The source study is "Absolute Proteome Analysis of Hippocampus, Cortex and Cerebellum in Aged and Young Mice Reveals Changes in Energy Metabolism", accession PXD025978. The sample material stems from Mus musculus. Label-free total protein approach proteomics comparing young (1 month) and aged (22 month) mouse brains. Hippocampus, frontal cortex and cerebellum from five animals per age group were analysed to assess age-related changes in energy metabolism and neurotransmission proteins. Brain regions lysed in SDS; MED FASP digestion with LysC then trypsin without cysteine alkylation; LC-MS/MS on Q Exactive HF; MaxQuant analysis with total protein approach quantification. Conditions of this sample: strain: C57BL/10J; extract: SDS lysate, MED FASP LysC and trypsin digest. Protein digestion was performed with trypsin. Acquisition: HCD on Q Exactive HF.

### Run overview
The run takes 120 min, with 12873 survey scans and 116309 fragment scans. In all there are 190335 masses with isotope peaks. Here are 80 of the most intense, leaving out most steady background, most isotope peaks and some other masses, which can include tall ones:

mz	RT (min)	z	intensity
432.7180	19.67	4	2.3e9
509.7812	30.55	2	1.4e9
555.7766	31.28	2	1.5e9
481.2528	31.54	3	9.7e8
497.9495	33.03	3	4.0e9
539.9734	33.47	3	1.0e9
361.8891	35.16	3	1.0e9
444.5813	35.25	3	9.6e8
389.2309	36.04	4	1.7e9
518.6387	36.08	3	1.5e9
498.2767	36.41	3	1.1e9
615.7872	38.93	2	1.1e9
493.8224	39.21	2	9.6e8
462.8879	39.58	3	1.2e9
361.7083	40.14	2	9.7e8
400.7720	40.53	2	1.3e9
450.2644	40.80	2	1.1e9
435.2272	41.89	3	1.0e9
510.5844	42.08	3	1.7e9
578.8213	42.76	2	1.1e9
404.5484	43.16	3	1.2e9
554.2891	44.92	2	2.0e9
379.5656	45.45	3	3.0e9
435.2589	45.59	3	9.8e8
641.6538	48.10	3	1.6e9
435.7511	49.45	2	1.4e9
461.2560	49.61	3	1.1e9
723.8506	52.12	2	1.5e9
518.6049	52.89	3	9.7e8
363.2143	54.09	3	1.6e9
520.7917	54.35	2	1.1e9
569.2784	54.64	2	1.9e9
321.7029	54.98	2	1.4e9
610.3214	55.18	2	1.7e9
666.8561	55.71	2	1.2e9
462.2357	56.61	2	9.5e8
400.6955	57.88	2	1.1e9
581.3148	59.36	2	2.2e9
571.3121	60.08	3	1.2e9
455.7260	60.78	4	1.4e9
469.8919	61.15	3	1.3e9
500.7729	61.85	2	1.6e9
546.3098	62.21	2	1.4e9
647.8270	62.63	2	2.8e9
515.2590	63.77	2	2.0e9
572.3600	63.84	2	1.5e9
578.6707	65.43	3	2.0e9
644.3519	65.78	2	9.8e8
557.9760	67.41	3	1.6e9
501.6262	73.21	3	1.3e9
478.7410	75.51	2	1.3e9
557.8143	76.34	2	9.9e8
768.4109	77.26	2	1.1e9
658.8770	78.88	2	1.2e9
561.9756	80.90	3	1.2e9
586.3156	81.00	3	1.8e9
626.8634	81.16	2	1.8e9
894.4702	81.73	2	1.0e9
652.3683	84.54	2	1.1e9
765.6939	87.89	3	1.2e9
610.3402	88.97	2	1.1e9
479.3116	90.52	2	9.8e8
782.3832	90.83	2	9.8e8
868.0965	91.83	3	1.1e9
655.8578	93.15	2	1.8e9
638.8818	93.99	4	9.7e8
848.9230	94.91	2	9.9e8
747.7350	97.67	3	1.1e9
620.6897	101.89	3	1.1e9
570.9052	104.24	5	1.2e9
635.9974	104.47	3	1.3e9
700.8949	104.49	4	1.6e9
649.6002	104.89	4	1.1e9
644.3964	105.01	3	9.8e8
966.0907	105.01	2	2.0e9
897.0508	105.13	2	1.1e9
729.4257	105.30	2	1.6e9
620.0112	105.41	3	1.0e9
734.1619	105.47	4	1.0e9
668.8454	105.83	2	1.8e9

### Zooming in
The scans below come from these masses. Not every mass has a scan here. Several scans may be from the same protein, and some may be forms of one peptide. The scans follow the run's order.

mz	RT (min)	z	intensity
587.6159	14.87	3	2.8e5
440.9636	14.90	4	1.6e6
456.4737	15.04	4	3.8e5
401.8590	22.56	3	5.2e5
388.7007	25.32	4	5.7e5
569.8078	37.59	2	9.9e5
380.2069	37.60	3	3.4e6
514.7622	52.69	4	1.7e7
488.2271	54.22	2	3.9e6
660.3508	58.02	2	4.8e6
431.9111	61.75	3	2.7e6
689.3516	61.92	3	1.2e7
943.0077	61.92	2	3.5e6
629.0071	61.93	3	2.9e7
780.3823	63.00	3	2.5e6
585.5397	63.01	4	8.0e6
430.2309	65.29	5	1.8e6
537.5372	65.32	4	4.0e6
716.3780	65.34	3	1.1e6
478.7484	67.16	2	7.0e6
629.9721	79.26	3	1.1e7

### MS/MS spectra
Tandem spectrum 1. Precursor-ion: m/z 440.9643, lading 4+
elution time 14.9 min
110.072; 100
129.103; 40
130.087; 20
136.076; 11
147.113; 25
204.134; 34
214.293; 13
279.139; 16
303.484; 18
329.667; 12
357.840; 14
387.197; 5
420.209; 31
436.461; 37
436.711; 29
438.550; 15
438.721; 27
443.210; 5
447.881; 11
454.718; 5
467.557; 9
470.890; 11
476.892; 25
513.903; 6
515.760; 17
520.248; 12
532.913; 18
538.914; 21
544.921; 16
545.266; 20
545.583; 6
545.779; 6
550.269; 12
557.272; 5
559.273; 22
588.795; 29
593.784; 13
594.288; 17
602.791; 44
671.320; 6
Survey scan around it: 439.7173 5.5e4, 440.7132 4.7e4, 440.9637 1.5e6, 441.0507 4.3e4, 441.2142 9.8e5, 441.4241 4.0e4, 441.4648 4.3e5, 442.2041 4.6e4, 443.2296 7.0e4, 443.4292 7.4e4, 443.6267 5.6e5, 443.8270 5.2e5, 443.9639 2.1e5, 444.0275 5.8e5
Best hit: RTEDRFAPGSSHSEGK, probability 99%
Explained peaks: imm(H) = 110.072 | y1-18 = 129.103 | y1-17 = 130.087 | y1 = 147.113 | y2 = 204.134 | y5^2+ = 279.139 | b5^2+ = 329.667 | b3 = 387.197 | y4 = 420.209 | precursor-18^4+ = 436.461 | precursor-17^4+ = 436.711 | b7^2+ = 438.721 | y9^2+ = 443.210 | b12^3+ = 447.881 | b13^3+ = 476.892 | b9^2+ = 515.760 | b15^3+ = 538.914 | b10-18^2+ = 550.269 | y5 = 557.272 | b10^2+ = 559.273 | b11-18^2+ = 593.784 | b11-18^2+ isotope = 594.288 | b11^2+ = 602.791 | b12^2+ = 671.320

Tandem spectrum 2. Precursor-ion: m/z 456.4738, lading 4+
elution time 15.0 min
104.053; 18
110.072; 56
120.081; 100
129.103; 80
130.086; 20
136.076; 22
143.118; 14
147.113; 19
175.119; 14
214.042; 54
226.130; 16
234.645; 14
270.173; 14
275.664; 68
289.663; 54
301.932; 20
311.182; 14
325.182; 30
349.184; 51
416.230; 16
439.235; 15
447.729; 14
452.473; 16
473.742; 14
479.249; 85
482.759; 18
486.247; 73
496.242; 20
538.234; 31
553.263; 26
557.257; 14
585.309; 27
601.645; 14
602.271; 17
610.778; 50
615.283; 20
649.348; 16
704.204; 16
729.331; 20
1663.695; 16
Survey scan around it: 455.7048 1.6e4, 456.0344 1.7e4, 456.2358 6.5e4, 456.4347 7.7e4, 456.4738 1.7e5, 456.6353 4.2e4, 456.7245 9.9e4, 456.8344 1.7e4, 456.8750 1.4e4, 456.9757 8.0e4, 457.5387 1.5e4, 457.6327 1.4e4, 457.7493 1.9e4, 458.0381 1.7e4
Best hit: ANRHVAVTNMNEHSSR, probability 99%
Explained peaks: imm(M) = 104.053 | imm(H) = 110.072 | y1 = 175.119 | b5^2+ = 289.663 | b6^2+ = 325.182 | y3 = 349.184 | b8-18^2+ = 416.230 | b9-17^2+ = 473.742 | b4 = 479.249 | y4 = 486.247 | y9^2+ = 538.234 | y5 = 615.283 | b6 = 649.348 | y6 = 729.331

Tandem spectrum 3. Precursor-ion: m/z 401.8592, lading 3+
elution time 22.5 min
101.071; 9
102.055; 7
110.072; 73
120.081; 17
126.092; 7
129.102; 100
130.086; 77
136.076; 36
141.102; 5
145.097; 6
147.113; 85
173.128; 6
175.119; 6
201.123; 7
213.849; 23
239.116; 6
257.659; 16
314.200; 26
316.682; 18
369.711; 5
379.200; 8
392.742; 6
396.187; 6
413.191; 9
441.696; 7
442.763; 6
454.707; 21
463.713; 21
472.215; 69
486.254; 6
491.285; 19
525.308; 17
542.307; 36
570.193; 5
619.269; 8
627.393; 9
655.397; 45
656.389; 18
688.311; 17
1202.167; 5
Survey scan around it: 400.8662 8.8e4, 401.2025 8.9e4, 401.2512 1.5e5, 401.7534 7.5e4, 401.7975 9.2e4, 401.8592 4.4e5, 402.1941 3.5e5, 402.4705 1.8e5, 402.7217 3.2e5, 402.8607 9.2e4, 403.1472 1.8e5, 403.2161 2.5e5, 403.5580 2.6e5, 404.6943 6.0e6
Best hit: RAEDLCHTMK, probability 99%
Explained peaks: imm(E) = 102.055 | imm(H) = 110.072 | y1-18 = 129.102 | y1-17 = 130.086 | y1 = 147.113 | internal-HT = 239.116 | y3 = 379.200 | precursor-17^3+ = 396.187 | b7^2+ = 413.191 | b8-18^2+ = 454.707 | b8^2+ = 463.713 | b4 = 472.215 | y5 = 619.269 | b6 = 688.311

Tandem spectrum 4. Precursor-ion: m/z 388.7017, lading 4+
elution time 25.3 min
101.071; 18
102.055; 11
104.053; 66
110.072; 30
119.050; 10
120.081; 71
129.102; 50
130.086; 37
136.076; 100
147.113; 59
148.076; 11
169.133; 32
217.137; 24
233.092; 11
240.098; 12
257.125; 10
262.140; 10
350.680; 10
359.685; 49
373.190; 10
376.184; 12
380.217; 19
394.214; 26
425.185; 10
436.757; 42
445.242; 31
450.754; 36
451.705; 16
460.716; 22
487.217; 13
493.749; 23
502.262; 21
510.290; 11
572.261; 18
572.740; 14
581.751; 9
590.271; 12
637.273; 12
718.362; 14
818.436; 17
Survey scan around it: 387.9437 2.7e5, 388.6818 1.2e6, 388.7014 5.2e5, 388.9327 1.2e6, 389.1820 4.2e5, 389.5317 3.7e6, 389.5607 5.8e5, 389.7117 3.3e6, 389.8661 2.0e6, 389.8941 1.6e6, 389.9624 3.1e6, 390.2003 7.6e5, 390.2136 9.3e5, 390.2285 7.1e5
Best hit: SRGGTRTALFENDK, probability 90%
Explained peaks: imm(E) = 102.055 | imm(F) = 120.081 | y1-18 = 129.102 | y1-17 = 130.086 | y1 = 147.113 | y2 = 262.140 | y3 = 376.184 | b8^2+ = 394.214 | b9^2+ = 450.754 | y4-18 = 487.217

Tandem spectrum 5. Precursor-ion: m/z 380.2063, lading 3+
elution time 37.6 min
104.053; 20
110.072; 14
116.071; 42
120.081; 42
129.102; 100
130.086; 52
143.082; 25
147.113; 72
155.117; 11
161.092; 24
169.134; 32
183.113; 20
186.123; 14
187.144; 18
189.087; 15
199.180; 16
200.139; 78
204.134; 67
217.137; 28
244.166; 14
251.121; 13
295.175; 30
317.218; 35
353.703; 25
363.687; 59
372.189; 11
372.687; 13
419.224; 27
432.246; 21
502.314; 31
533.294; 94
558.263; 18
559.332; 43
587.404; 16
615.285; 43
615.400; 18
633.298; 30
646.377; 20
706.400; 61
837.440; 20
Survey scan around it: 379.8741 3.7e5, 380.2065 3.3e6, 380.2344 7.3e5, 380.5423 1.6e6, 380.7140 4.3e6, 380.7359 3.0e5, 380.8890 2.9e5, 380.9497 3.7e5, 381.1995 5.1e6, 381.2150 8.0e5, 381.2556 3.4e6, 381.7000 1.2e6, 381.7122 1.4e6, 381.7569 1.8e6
Best hit: STLMFGQRAK, probability 99%
Explained peaks: imm(M) = 104.053 | imm(F) = 120.081 | y1-18 = 129.102 | y1-17 = 130.086 | y1 = 147.113 | a2 = 161.092 | b2 = 189.087 | y2-18 = 200.139 | y6^2+ = 353.703 | y7^2+ = 419.224 | y4 = 502.314 | y5 = 559.332 | y6 = 706.400 | y7 = 837.440

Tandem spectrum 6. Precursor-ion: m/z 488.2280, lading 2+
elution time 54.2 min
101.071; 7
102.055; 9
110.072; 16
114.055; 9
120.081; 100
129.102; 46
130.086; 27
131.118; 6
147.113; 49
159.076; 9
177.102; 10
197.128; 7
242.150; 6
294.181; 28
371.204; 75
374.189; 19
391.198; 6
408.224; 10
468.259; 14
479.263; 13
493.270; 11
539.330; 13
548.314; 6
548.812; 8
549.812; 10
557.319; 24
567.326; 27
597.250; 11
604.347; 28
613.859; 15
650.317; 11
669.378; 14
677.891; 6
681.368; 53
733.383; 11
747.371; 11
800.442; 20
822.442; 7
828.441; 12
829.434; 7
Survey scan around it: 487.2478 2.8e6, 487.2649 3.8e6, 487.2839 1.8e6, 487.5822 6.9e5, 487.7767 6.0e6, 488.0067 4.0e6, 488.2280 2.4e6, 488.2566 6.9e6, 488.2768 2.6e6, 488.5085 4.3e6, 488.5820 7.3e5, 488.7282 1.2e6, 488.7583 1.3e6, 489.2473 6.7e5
Best hit: [+42.0106]-ADPAECSIK, probability 99%
Explained peaks: imm(E) = 102.055 | b1 = 114.055 | y1-18 = 129.102 | y1-17 = 130.086 | y1 = 147.113 | y7^2+ = 374.189 | y6 = 650.317 | y7 = 747.371

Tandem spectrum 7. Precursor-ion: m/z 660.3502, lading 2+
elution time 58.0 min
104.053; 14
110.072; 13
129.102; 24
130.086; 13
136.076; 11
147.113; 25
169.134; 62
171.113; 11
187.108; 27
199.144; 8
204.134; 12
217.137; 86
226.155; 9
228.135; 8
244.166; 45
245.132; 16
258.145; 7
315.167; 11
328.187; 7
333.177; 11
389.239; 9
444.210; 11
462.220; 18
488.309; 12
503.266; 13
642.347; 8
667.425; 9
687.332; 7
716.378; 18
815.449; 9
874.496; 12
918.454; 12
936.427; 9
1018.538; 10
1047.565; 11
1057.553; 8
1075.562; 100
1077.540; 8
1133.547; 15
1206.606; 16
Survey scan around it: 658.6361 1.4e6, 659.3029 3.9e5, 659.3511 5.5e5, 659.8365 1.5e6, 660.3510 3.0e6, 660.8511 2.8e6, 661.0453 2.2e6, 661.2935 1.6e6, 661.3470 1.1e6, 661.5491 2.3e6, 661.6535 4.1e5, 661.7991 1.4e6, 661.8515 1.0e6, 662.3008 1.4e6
Best hit: IMGGSGTEVVLEK, probability 99%
Explained peaks: imm(M) = 104.053 | y1-18 = 129.102 | y1-17 = 130.086 | y1 = 147.113 | internal-VV = 199.144 | a2 = 217.137 | b2 = 245.132 | y2-18 = 258.145 | internal-EVV = 328.187 | y3 = 389.239 | y4 = 488.309 | y8 = 874.496 | y10 = 1018.538 | y11-18 = 1057.553 | y11 = 1075.562 | y12 = 1206.606

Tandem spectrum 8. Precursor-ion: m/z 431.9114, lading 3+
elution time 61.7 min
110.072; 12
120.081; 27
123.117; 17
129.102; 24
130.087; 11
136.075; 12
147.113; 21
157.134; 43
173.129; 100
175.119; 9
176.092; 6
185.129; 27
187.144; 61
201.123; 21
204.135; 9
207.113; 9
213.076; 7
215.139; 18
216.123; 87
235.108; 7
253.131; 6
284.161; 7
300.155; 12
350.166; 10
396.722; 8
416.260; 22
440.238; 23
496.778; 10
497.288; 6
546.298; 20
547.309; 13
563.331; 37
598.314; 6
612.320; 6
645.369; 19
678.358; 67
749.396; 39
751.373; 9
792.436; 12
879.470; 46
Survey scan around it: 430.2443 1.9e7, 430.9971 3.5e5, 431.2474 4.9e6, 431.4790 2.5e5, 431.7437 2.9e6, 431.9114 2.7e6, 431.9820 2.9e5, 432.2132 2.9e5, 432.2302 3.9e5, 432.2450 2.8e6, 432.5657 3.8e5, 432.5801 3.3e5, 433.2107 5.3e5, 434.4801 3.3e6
Best hit: SLTLSFVNERK, probability 99%
Explained peaks: imm(F) = 120.081 | y1-18 = 129.102 | y1-17 = 130.087 | y1 = 147.113 | a2 = 173.129 | b2 = 201.123 | b3-18 = 284.161 | y6^2+ = 396.722 | y7^2+ = 440.238 | y8^2+ = 496.778 | y4 = 546.298 | y9^2+ = 547.309 | y5 = 645.369 | y6 = 792.436 | y7 = 879.470

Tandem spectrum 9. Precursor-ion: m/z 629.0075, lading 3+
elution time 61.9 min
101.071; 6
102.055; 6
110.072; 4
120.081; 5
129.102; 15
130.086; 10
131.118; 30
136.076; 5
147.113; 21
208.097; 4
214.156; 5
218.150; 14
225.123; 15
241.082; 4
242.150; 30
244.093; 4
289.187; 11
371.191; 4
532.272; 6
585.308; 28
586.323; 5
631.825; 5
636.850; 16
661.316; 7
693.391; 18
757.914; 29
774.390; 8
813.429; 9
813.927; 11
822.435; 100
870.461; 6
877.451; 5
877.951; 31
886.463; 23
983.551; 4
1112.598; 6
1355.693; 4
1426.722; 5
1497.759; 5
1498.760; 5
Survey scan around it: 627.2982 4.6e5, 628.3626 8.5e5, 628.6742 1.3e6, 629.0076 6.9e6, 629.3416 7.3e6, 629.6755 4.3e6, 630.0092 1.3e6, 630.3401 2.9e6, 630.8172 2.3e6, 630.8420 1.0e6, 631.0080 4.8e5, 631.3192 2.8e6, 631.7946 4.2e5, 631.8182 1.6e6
Best hit: IQEELTRLQIENEAAK, probability 99%
Explained peaks: imm(Q) = 101.071 | imm(E) = 102.055 | y1-18 = 129.102 | y1-17 = 130.086 | y1 = 147.113 | a2 = 214.156 | y2 = 218.150 | b2-17 = 225.123 | b2 = 242.150 | internal-EN = 244.093 | y3 = 289.187 | b3 = 371.191 | y5 = 532.272 | y10^2+ = 586.323 | y11^2+ = 636.850 | y6 = 661.316 | y12^2+ = 693.391 | y13^2+ = 757.914 | y14-18^2+ = 813.429 | y14-17^2+ = 813.927 | y14^2+ = 822.435 | b7 = 870.461 | y15-18^2+ = 877.451 | y15-17^2+ = 877.951 | y15^2+ = 886.463 | b8 = 983.551

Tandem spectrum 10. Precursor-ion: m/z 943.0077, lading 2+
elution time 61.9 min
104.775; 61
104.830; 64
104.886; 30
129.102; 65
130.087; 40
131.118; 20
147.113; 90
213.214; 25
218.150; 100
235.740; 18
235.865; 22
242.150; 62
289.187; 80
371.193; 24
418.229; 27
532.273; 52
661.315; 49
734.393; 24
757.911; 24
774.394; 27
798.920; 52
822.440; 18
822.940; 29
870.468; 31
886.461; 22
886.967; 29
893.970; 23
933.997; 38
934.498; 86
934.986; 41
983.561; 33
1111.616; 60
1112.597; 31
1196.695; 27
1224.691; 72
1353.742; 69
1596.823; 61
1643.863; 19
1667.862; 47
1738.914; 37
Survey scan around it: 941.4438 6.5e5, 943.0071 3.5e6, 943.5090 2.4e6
The same neutral mass as scan 9, in a different charge state and at about the same time. The peaks in common include that scan's y1, y2, y3, y5, y6, y13^2+, y14^2+ and y15^2+.
Best hit: IQEELTRLQIENEAAK, probability 99%
Explained peaks: y1-18 = 129.102 | y1-17 = 130.087 | y1 = 147.113 | y2 = 218.150 | b2 = 242.150 | y3 = 289.187 | b3 = 371.193 | y4 = 418.229 | y5 = 532.273 | y6 = 661.315 | b12^2+ = 734.393 | y13^2+ = 757.911 | y7 = 774.394 | b13^2+ = 798.920 | y14^2+ = 822.440 | y14^2+ isotope = 822.940 | b7 = 870.468 | y15^2+ = 886.461 | y15^2+ isotope = 886.967 | precursor-18^2+ = 933.997 | precursor-17^2+ = 934.498 | b8 = 983.561 | b9 = 1111.616 | a10 = 1196.695 | b10 = 1224.691 | b11 = 1353.742 | b13 = 1596.823 | y14 = 1643.863 | b14 = 1667.862 | b15 = 1738.914

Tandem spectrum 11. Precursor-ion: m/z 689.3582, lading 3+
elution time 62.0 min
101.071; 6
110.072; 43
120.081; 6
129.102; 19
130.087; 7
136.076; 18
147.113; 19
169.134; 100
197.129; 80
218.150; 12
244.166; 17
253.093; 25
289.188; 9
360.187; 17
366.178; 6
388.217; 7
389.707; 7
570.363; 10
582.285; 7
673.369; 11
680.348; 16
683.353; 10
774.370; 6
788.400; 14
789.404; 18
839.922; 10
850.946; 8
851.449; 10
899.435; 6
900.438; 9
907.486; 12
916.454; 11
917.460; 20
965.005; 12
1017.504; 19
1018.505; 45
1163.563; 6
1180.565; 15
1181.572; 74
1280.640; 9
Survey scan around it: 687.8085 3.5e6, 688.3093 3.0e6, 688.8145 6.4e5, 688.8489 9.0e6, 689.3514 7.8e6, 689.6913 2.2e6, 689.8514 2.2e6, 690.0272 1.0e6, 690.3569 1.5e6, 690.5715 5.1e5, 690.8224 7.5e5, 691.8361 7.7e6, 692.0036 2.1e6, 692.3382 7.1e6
Best hit: HDITLQLTEAERVGDGSPK, probability 90%
Explained peaks: imm(Q) = 101.071 | imm(H) = 110.072 | y1-18 = 129.102 | y1-17 = 130.087 | y1 = 147.113 | y2 = 244.166 | b2 = 253.093 | b3 = 366.178 | y4 = 388.217 | precursor-18^3+ = 683.353 | b15^2+ = 839.922 | y16^2+ = 850.946 | y16^2+ isotope = 851.449 | y17^2+ = 907.486 | y18^2+ = 965.005

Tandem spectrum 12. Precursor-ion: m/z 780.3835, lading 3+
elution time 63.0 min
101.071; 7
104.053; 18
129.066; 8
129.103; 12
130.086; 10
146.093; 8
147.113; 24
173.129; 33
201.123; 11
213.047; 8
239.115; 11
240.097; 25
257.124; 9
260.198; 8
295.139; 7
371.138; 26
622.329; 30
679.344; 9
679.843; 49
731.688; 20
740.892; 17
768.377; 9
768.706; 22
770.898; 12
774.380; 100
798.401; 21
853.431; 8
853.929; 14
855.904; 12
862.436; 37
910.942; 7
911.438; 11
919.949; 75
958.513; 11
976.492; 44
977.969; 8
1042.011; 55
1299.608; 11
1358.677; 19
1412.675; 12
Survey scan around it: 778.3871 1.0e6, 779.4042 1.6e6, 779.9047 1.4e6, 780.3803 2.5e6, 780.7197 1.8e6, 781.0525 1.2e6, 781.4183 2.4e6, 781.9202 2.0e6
Best hit: QQMLDQDELLASTRRDYEK, probability 90%
Explained peaks: a1 = 101.071 | imm(M) = 104.053 | y1-18 = 129.103 | y1-17 = 130.086 | y1 = 147.113 | b2-18 = 239.115 | b2-17 = 240.097 | b2 = 257.124 | b3-17 = 371.138 | y12^2+ = 740.892 | precursor-18^3+ = 774.380 | y13^2+ = 798.401 | y14-18^2+ = 853.431 | y14-17^2+ = 853.929 | y14^2+ = 862.436 | y15-18^2+ = 910.942 | y15-17^2+ = 911.438 | y15^2+ = 919.949 | y16^2+ = 976.492 | y17^2+ = 1042.011

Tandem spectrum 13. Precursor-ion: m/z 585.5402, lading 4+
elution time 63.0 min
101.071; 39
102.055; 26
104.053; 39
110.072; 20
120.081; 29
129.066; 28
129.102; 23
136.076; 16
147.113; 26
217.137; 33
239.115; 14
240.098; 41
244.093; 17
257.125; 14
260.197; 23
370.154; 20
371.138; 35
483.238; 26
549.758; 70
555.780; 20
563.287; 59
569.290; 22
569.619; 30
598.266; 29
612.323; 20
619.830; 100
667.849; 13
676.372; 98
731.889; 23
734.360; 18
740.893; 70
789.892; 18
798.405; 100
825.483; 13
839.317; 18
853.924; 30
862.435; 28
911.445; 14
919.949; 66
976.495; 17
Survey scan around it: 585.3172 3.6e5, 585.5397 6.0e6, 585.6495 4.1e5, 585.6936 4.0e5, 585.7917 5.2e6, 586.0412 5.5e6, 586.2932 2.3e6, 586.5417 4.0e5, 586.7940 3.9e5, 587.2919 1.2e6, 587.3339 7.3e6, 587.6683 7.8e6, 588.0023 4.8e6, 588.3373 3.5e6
The same neutral mass as scan 12, in a different charge state and at about the same time. Shared peaks include scan 12's b2, y1, y12^2+, y13^2+, y14^2+, y15^2+ and y16^2+.
Best hit: QQMLDQDELLASTRRDYEK, probability 99%
Explained peaks: a1 = 101.071 | imm(E) = 102.055 | imm(M) = 104.053 | y1-18 = 129.102 | imm(Y) = 136.076 | y1 = 147.113 | b2-18 = 239.115 | b2-17 = 240.098 | internal-DQ = 244.093 | b2 = 257.125 | b3-18 = 370.154 | b3-17 = 371.138 | b4-18 = 483.238 | y9^2+ = 563.287 | b5-18 = 598.266 | y10^2+ = 619.830 | y11^2+ = 676.372 | y12-18^2+ = 731.889 | y12^2+ = 740.893 | y13-17^2+ = 789.892 | y13^2+ = 798.405 | y14-17^2+ = 853.924 | y14^2+ = 862.435 | y15^2+ = 919.949 | y16^2+ = 976.495

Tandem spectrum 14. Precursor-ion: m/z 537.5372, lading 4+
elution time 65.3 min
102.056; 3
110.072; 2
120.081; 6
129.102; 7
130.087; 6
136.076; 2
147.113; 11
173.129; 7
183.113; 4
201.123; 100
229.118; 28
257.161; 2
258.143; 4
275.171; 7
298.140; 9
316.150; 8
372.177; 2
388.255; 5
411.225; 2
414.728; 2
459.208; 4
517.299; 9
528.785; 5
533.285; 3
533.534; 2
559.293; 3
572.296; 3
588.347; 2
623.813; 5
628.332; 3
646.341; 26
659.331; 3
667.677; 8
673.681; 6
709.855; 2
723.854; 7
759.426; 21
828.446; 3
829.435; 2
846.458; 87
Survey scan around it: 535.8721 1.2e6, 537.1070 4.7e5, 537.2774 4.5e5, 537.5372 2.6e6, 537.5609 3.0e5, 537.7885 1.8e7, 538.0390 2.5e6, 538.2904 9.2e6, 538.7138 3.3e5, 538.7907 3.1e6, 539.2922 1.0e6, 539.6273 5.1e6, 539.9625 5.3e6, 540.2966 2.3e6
Best hit: VMCRFRPLNEAEILRGDK, probability 90%
Explained peaks: imm(E) = 102.056 | imm(F) = 120.081 | y1-18 = 129.102 | y1-17 = 130.087 | y1 = 147.113 | precursor-17^4+ = 533.285 | precursor-17^4+ isotope = 533.534 | b9^2+ = 559.293 | y5 = 588.347 | b10^2+ = 623.813 | b11^2+ = 659.331 | b17^3+ = 667.677 | b12^2+ = 723.854

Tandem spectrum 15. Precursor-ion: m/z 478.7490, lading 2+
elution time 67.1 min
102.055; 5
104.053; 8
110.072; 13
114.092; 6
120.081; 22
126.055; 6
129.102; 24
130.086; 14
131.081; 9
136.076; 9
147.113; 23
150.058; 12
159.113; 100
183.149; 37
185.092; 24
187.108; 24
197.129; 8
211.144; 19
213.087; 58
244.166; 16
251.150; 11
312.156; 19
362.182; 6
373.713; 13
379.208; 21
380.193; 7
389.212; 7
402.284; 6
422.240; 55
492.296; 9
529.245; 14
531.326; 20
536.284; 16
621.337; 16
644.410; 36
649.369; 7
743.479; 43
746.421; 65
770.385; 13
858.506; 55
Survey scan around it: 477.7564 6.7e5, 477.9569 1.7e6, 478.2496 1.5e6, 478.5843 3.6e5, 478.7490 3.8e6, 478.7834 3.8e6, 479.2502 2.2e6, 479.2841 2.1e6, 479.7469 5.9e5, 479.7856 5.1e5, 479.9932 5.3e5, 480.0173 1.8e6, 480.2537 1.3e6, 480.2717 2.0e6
Best hit: SVLQHLEM, probability 40%
Explained peaks: imm(E) = 102.055 | imm(M) = 104.053 | imm(H) = 110.072 | y1 = 150.058 | a2 = 159.113 | b2 = 187.108 | internal-HLE-18 = 362.182 | internal-LQH = 379.208 | internal-HLE = 380.193 | internal-LQHL = 492.296 | y4 = 529.245 | y6 = 770.385

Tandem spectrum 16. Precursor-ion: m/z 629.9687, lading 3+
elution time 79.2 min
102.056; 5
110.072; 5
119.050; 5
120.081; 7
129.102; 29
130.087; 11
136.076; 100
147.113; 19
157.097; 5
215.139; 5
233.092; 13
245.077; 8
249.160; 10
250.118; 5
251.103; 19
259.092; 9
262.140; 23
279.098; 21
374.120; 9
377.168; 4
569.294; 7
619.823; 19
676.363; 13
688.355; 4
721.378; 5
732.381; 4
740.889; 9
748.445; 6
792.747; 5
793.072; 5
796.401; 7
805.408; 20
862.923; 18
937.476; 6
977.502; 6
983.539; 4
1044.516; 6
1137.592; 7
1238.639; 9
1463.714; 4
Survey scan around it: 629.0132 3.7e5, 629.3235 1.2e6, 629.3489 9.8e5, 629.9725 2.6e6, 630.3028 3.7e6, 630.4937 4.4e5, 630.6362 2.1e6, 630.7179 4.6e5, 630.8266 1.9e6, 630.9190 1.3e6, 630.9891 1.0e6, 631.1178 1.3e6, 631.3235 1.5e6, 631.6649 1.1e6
Best hit: YDEEITSLYRQLDDK, probability 90%
Explained peaks: imm(E) = 102.056 | y1-18 = 129.102 | y1-17 = 130.087 | imm(Y) = 136.076 | y1 = 147.113 | internal-IT = 215.139 | internal-DE = 245.077 | a2 = 251.103 | internal-EE = 259.092 | y2 = 262.140 | b2 = 279.098 | internal-DEE = 374.120 | y3 = 377.168 | y9^2+ = 569.294 | y10^2+ = 619.823 | y11^2+ = 676.363 | y12^2+ = 740.889 | y13-18^2+ = 796.401 | y13^2+ = 805.408 | y14^2+ = 862.923 | y7 = 937.476 | y9 = 1137.592 | y10 = 1238.639

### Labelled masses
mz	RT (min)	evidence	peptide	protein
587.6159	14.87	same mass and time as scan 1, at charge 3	RTEDRFAPGSSHSEGK	Luzp1
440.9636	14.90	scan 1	RTEDRFAPGSSHSEGK	Luzp1
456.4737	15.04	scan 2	ANRHVAVTNMNEHSSR	Kif5c
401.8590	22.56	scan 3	RAEDLCHTMK	Luzp1
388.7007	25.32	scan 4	SRGGTRTALFENDK	Luzp1
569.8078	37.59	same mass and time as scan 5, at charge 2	STLMFGQRAK	Kif5c (or a close relative)
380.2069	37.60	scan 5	STLMFGQRAK	Kif5c (or a close relative)
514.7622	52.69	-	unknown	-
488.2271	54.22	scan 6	[+42.0106]-ADPAECSIK	Kif5c
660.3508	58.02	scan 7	IMGGSGTEVVLEK	Luzp1
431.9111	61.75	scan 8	SLTLSFVNERK	Luzp1
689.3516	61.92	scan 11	HDITLQLTEAERVGDGSPK	Luzp1
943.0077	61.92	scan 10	IQEELTRLQIENEAAK	Kif5c
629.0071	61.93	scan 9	IQEELTRLQIENEAAK	Kif5c
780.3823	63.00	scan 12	QQMLDQDELLASTRRDYEK	Kif5c
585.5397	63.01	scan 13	QQMLDQDELLASTRRDYEK	Kif5c
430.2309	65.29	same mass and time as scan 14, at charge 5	VMCRFRPLNEAEILRGDK	Kif5c
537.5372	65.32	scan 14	VMCRFRPLNEAEILRGDK	Kif5c
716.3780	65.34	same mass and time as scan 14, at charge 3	VMCRFRPLNEAEILRGDK	Kif5c
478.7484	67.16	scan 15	SVLQHLEM (only a guess)	Kif5c, if the peptide is right
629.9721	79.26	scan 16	YDEEITSLYRQLDDK	Kif5c

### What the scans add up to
- Scans 1, 3, 4, 7, 8 and 11: 6 peptides of Leucine zipper protein 1 (Luzp1, Q8R4U7). These scans cover residues 84-93, 188-198, 451-466, 697-710, 769-781 and 850-868 of its 1068 residues.
- Scans 2, 5, 6, 9, 10, 12, 13, 14 and 16: 7 peptides of Kinesin heavy chain isoform 5C (Kif5c, P28738). These scans cover residues 2-28, 189-204, 316-325, 416-430 and 446-480 of its 956 residues. 1 of the peptides could also come from a close relative. Scan 15 may belong here too.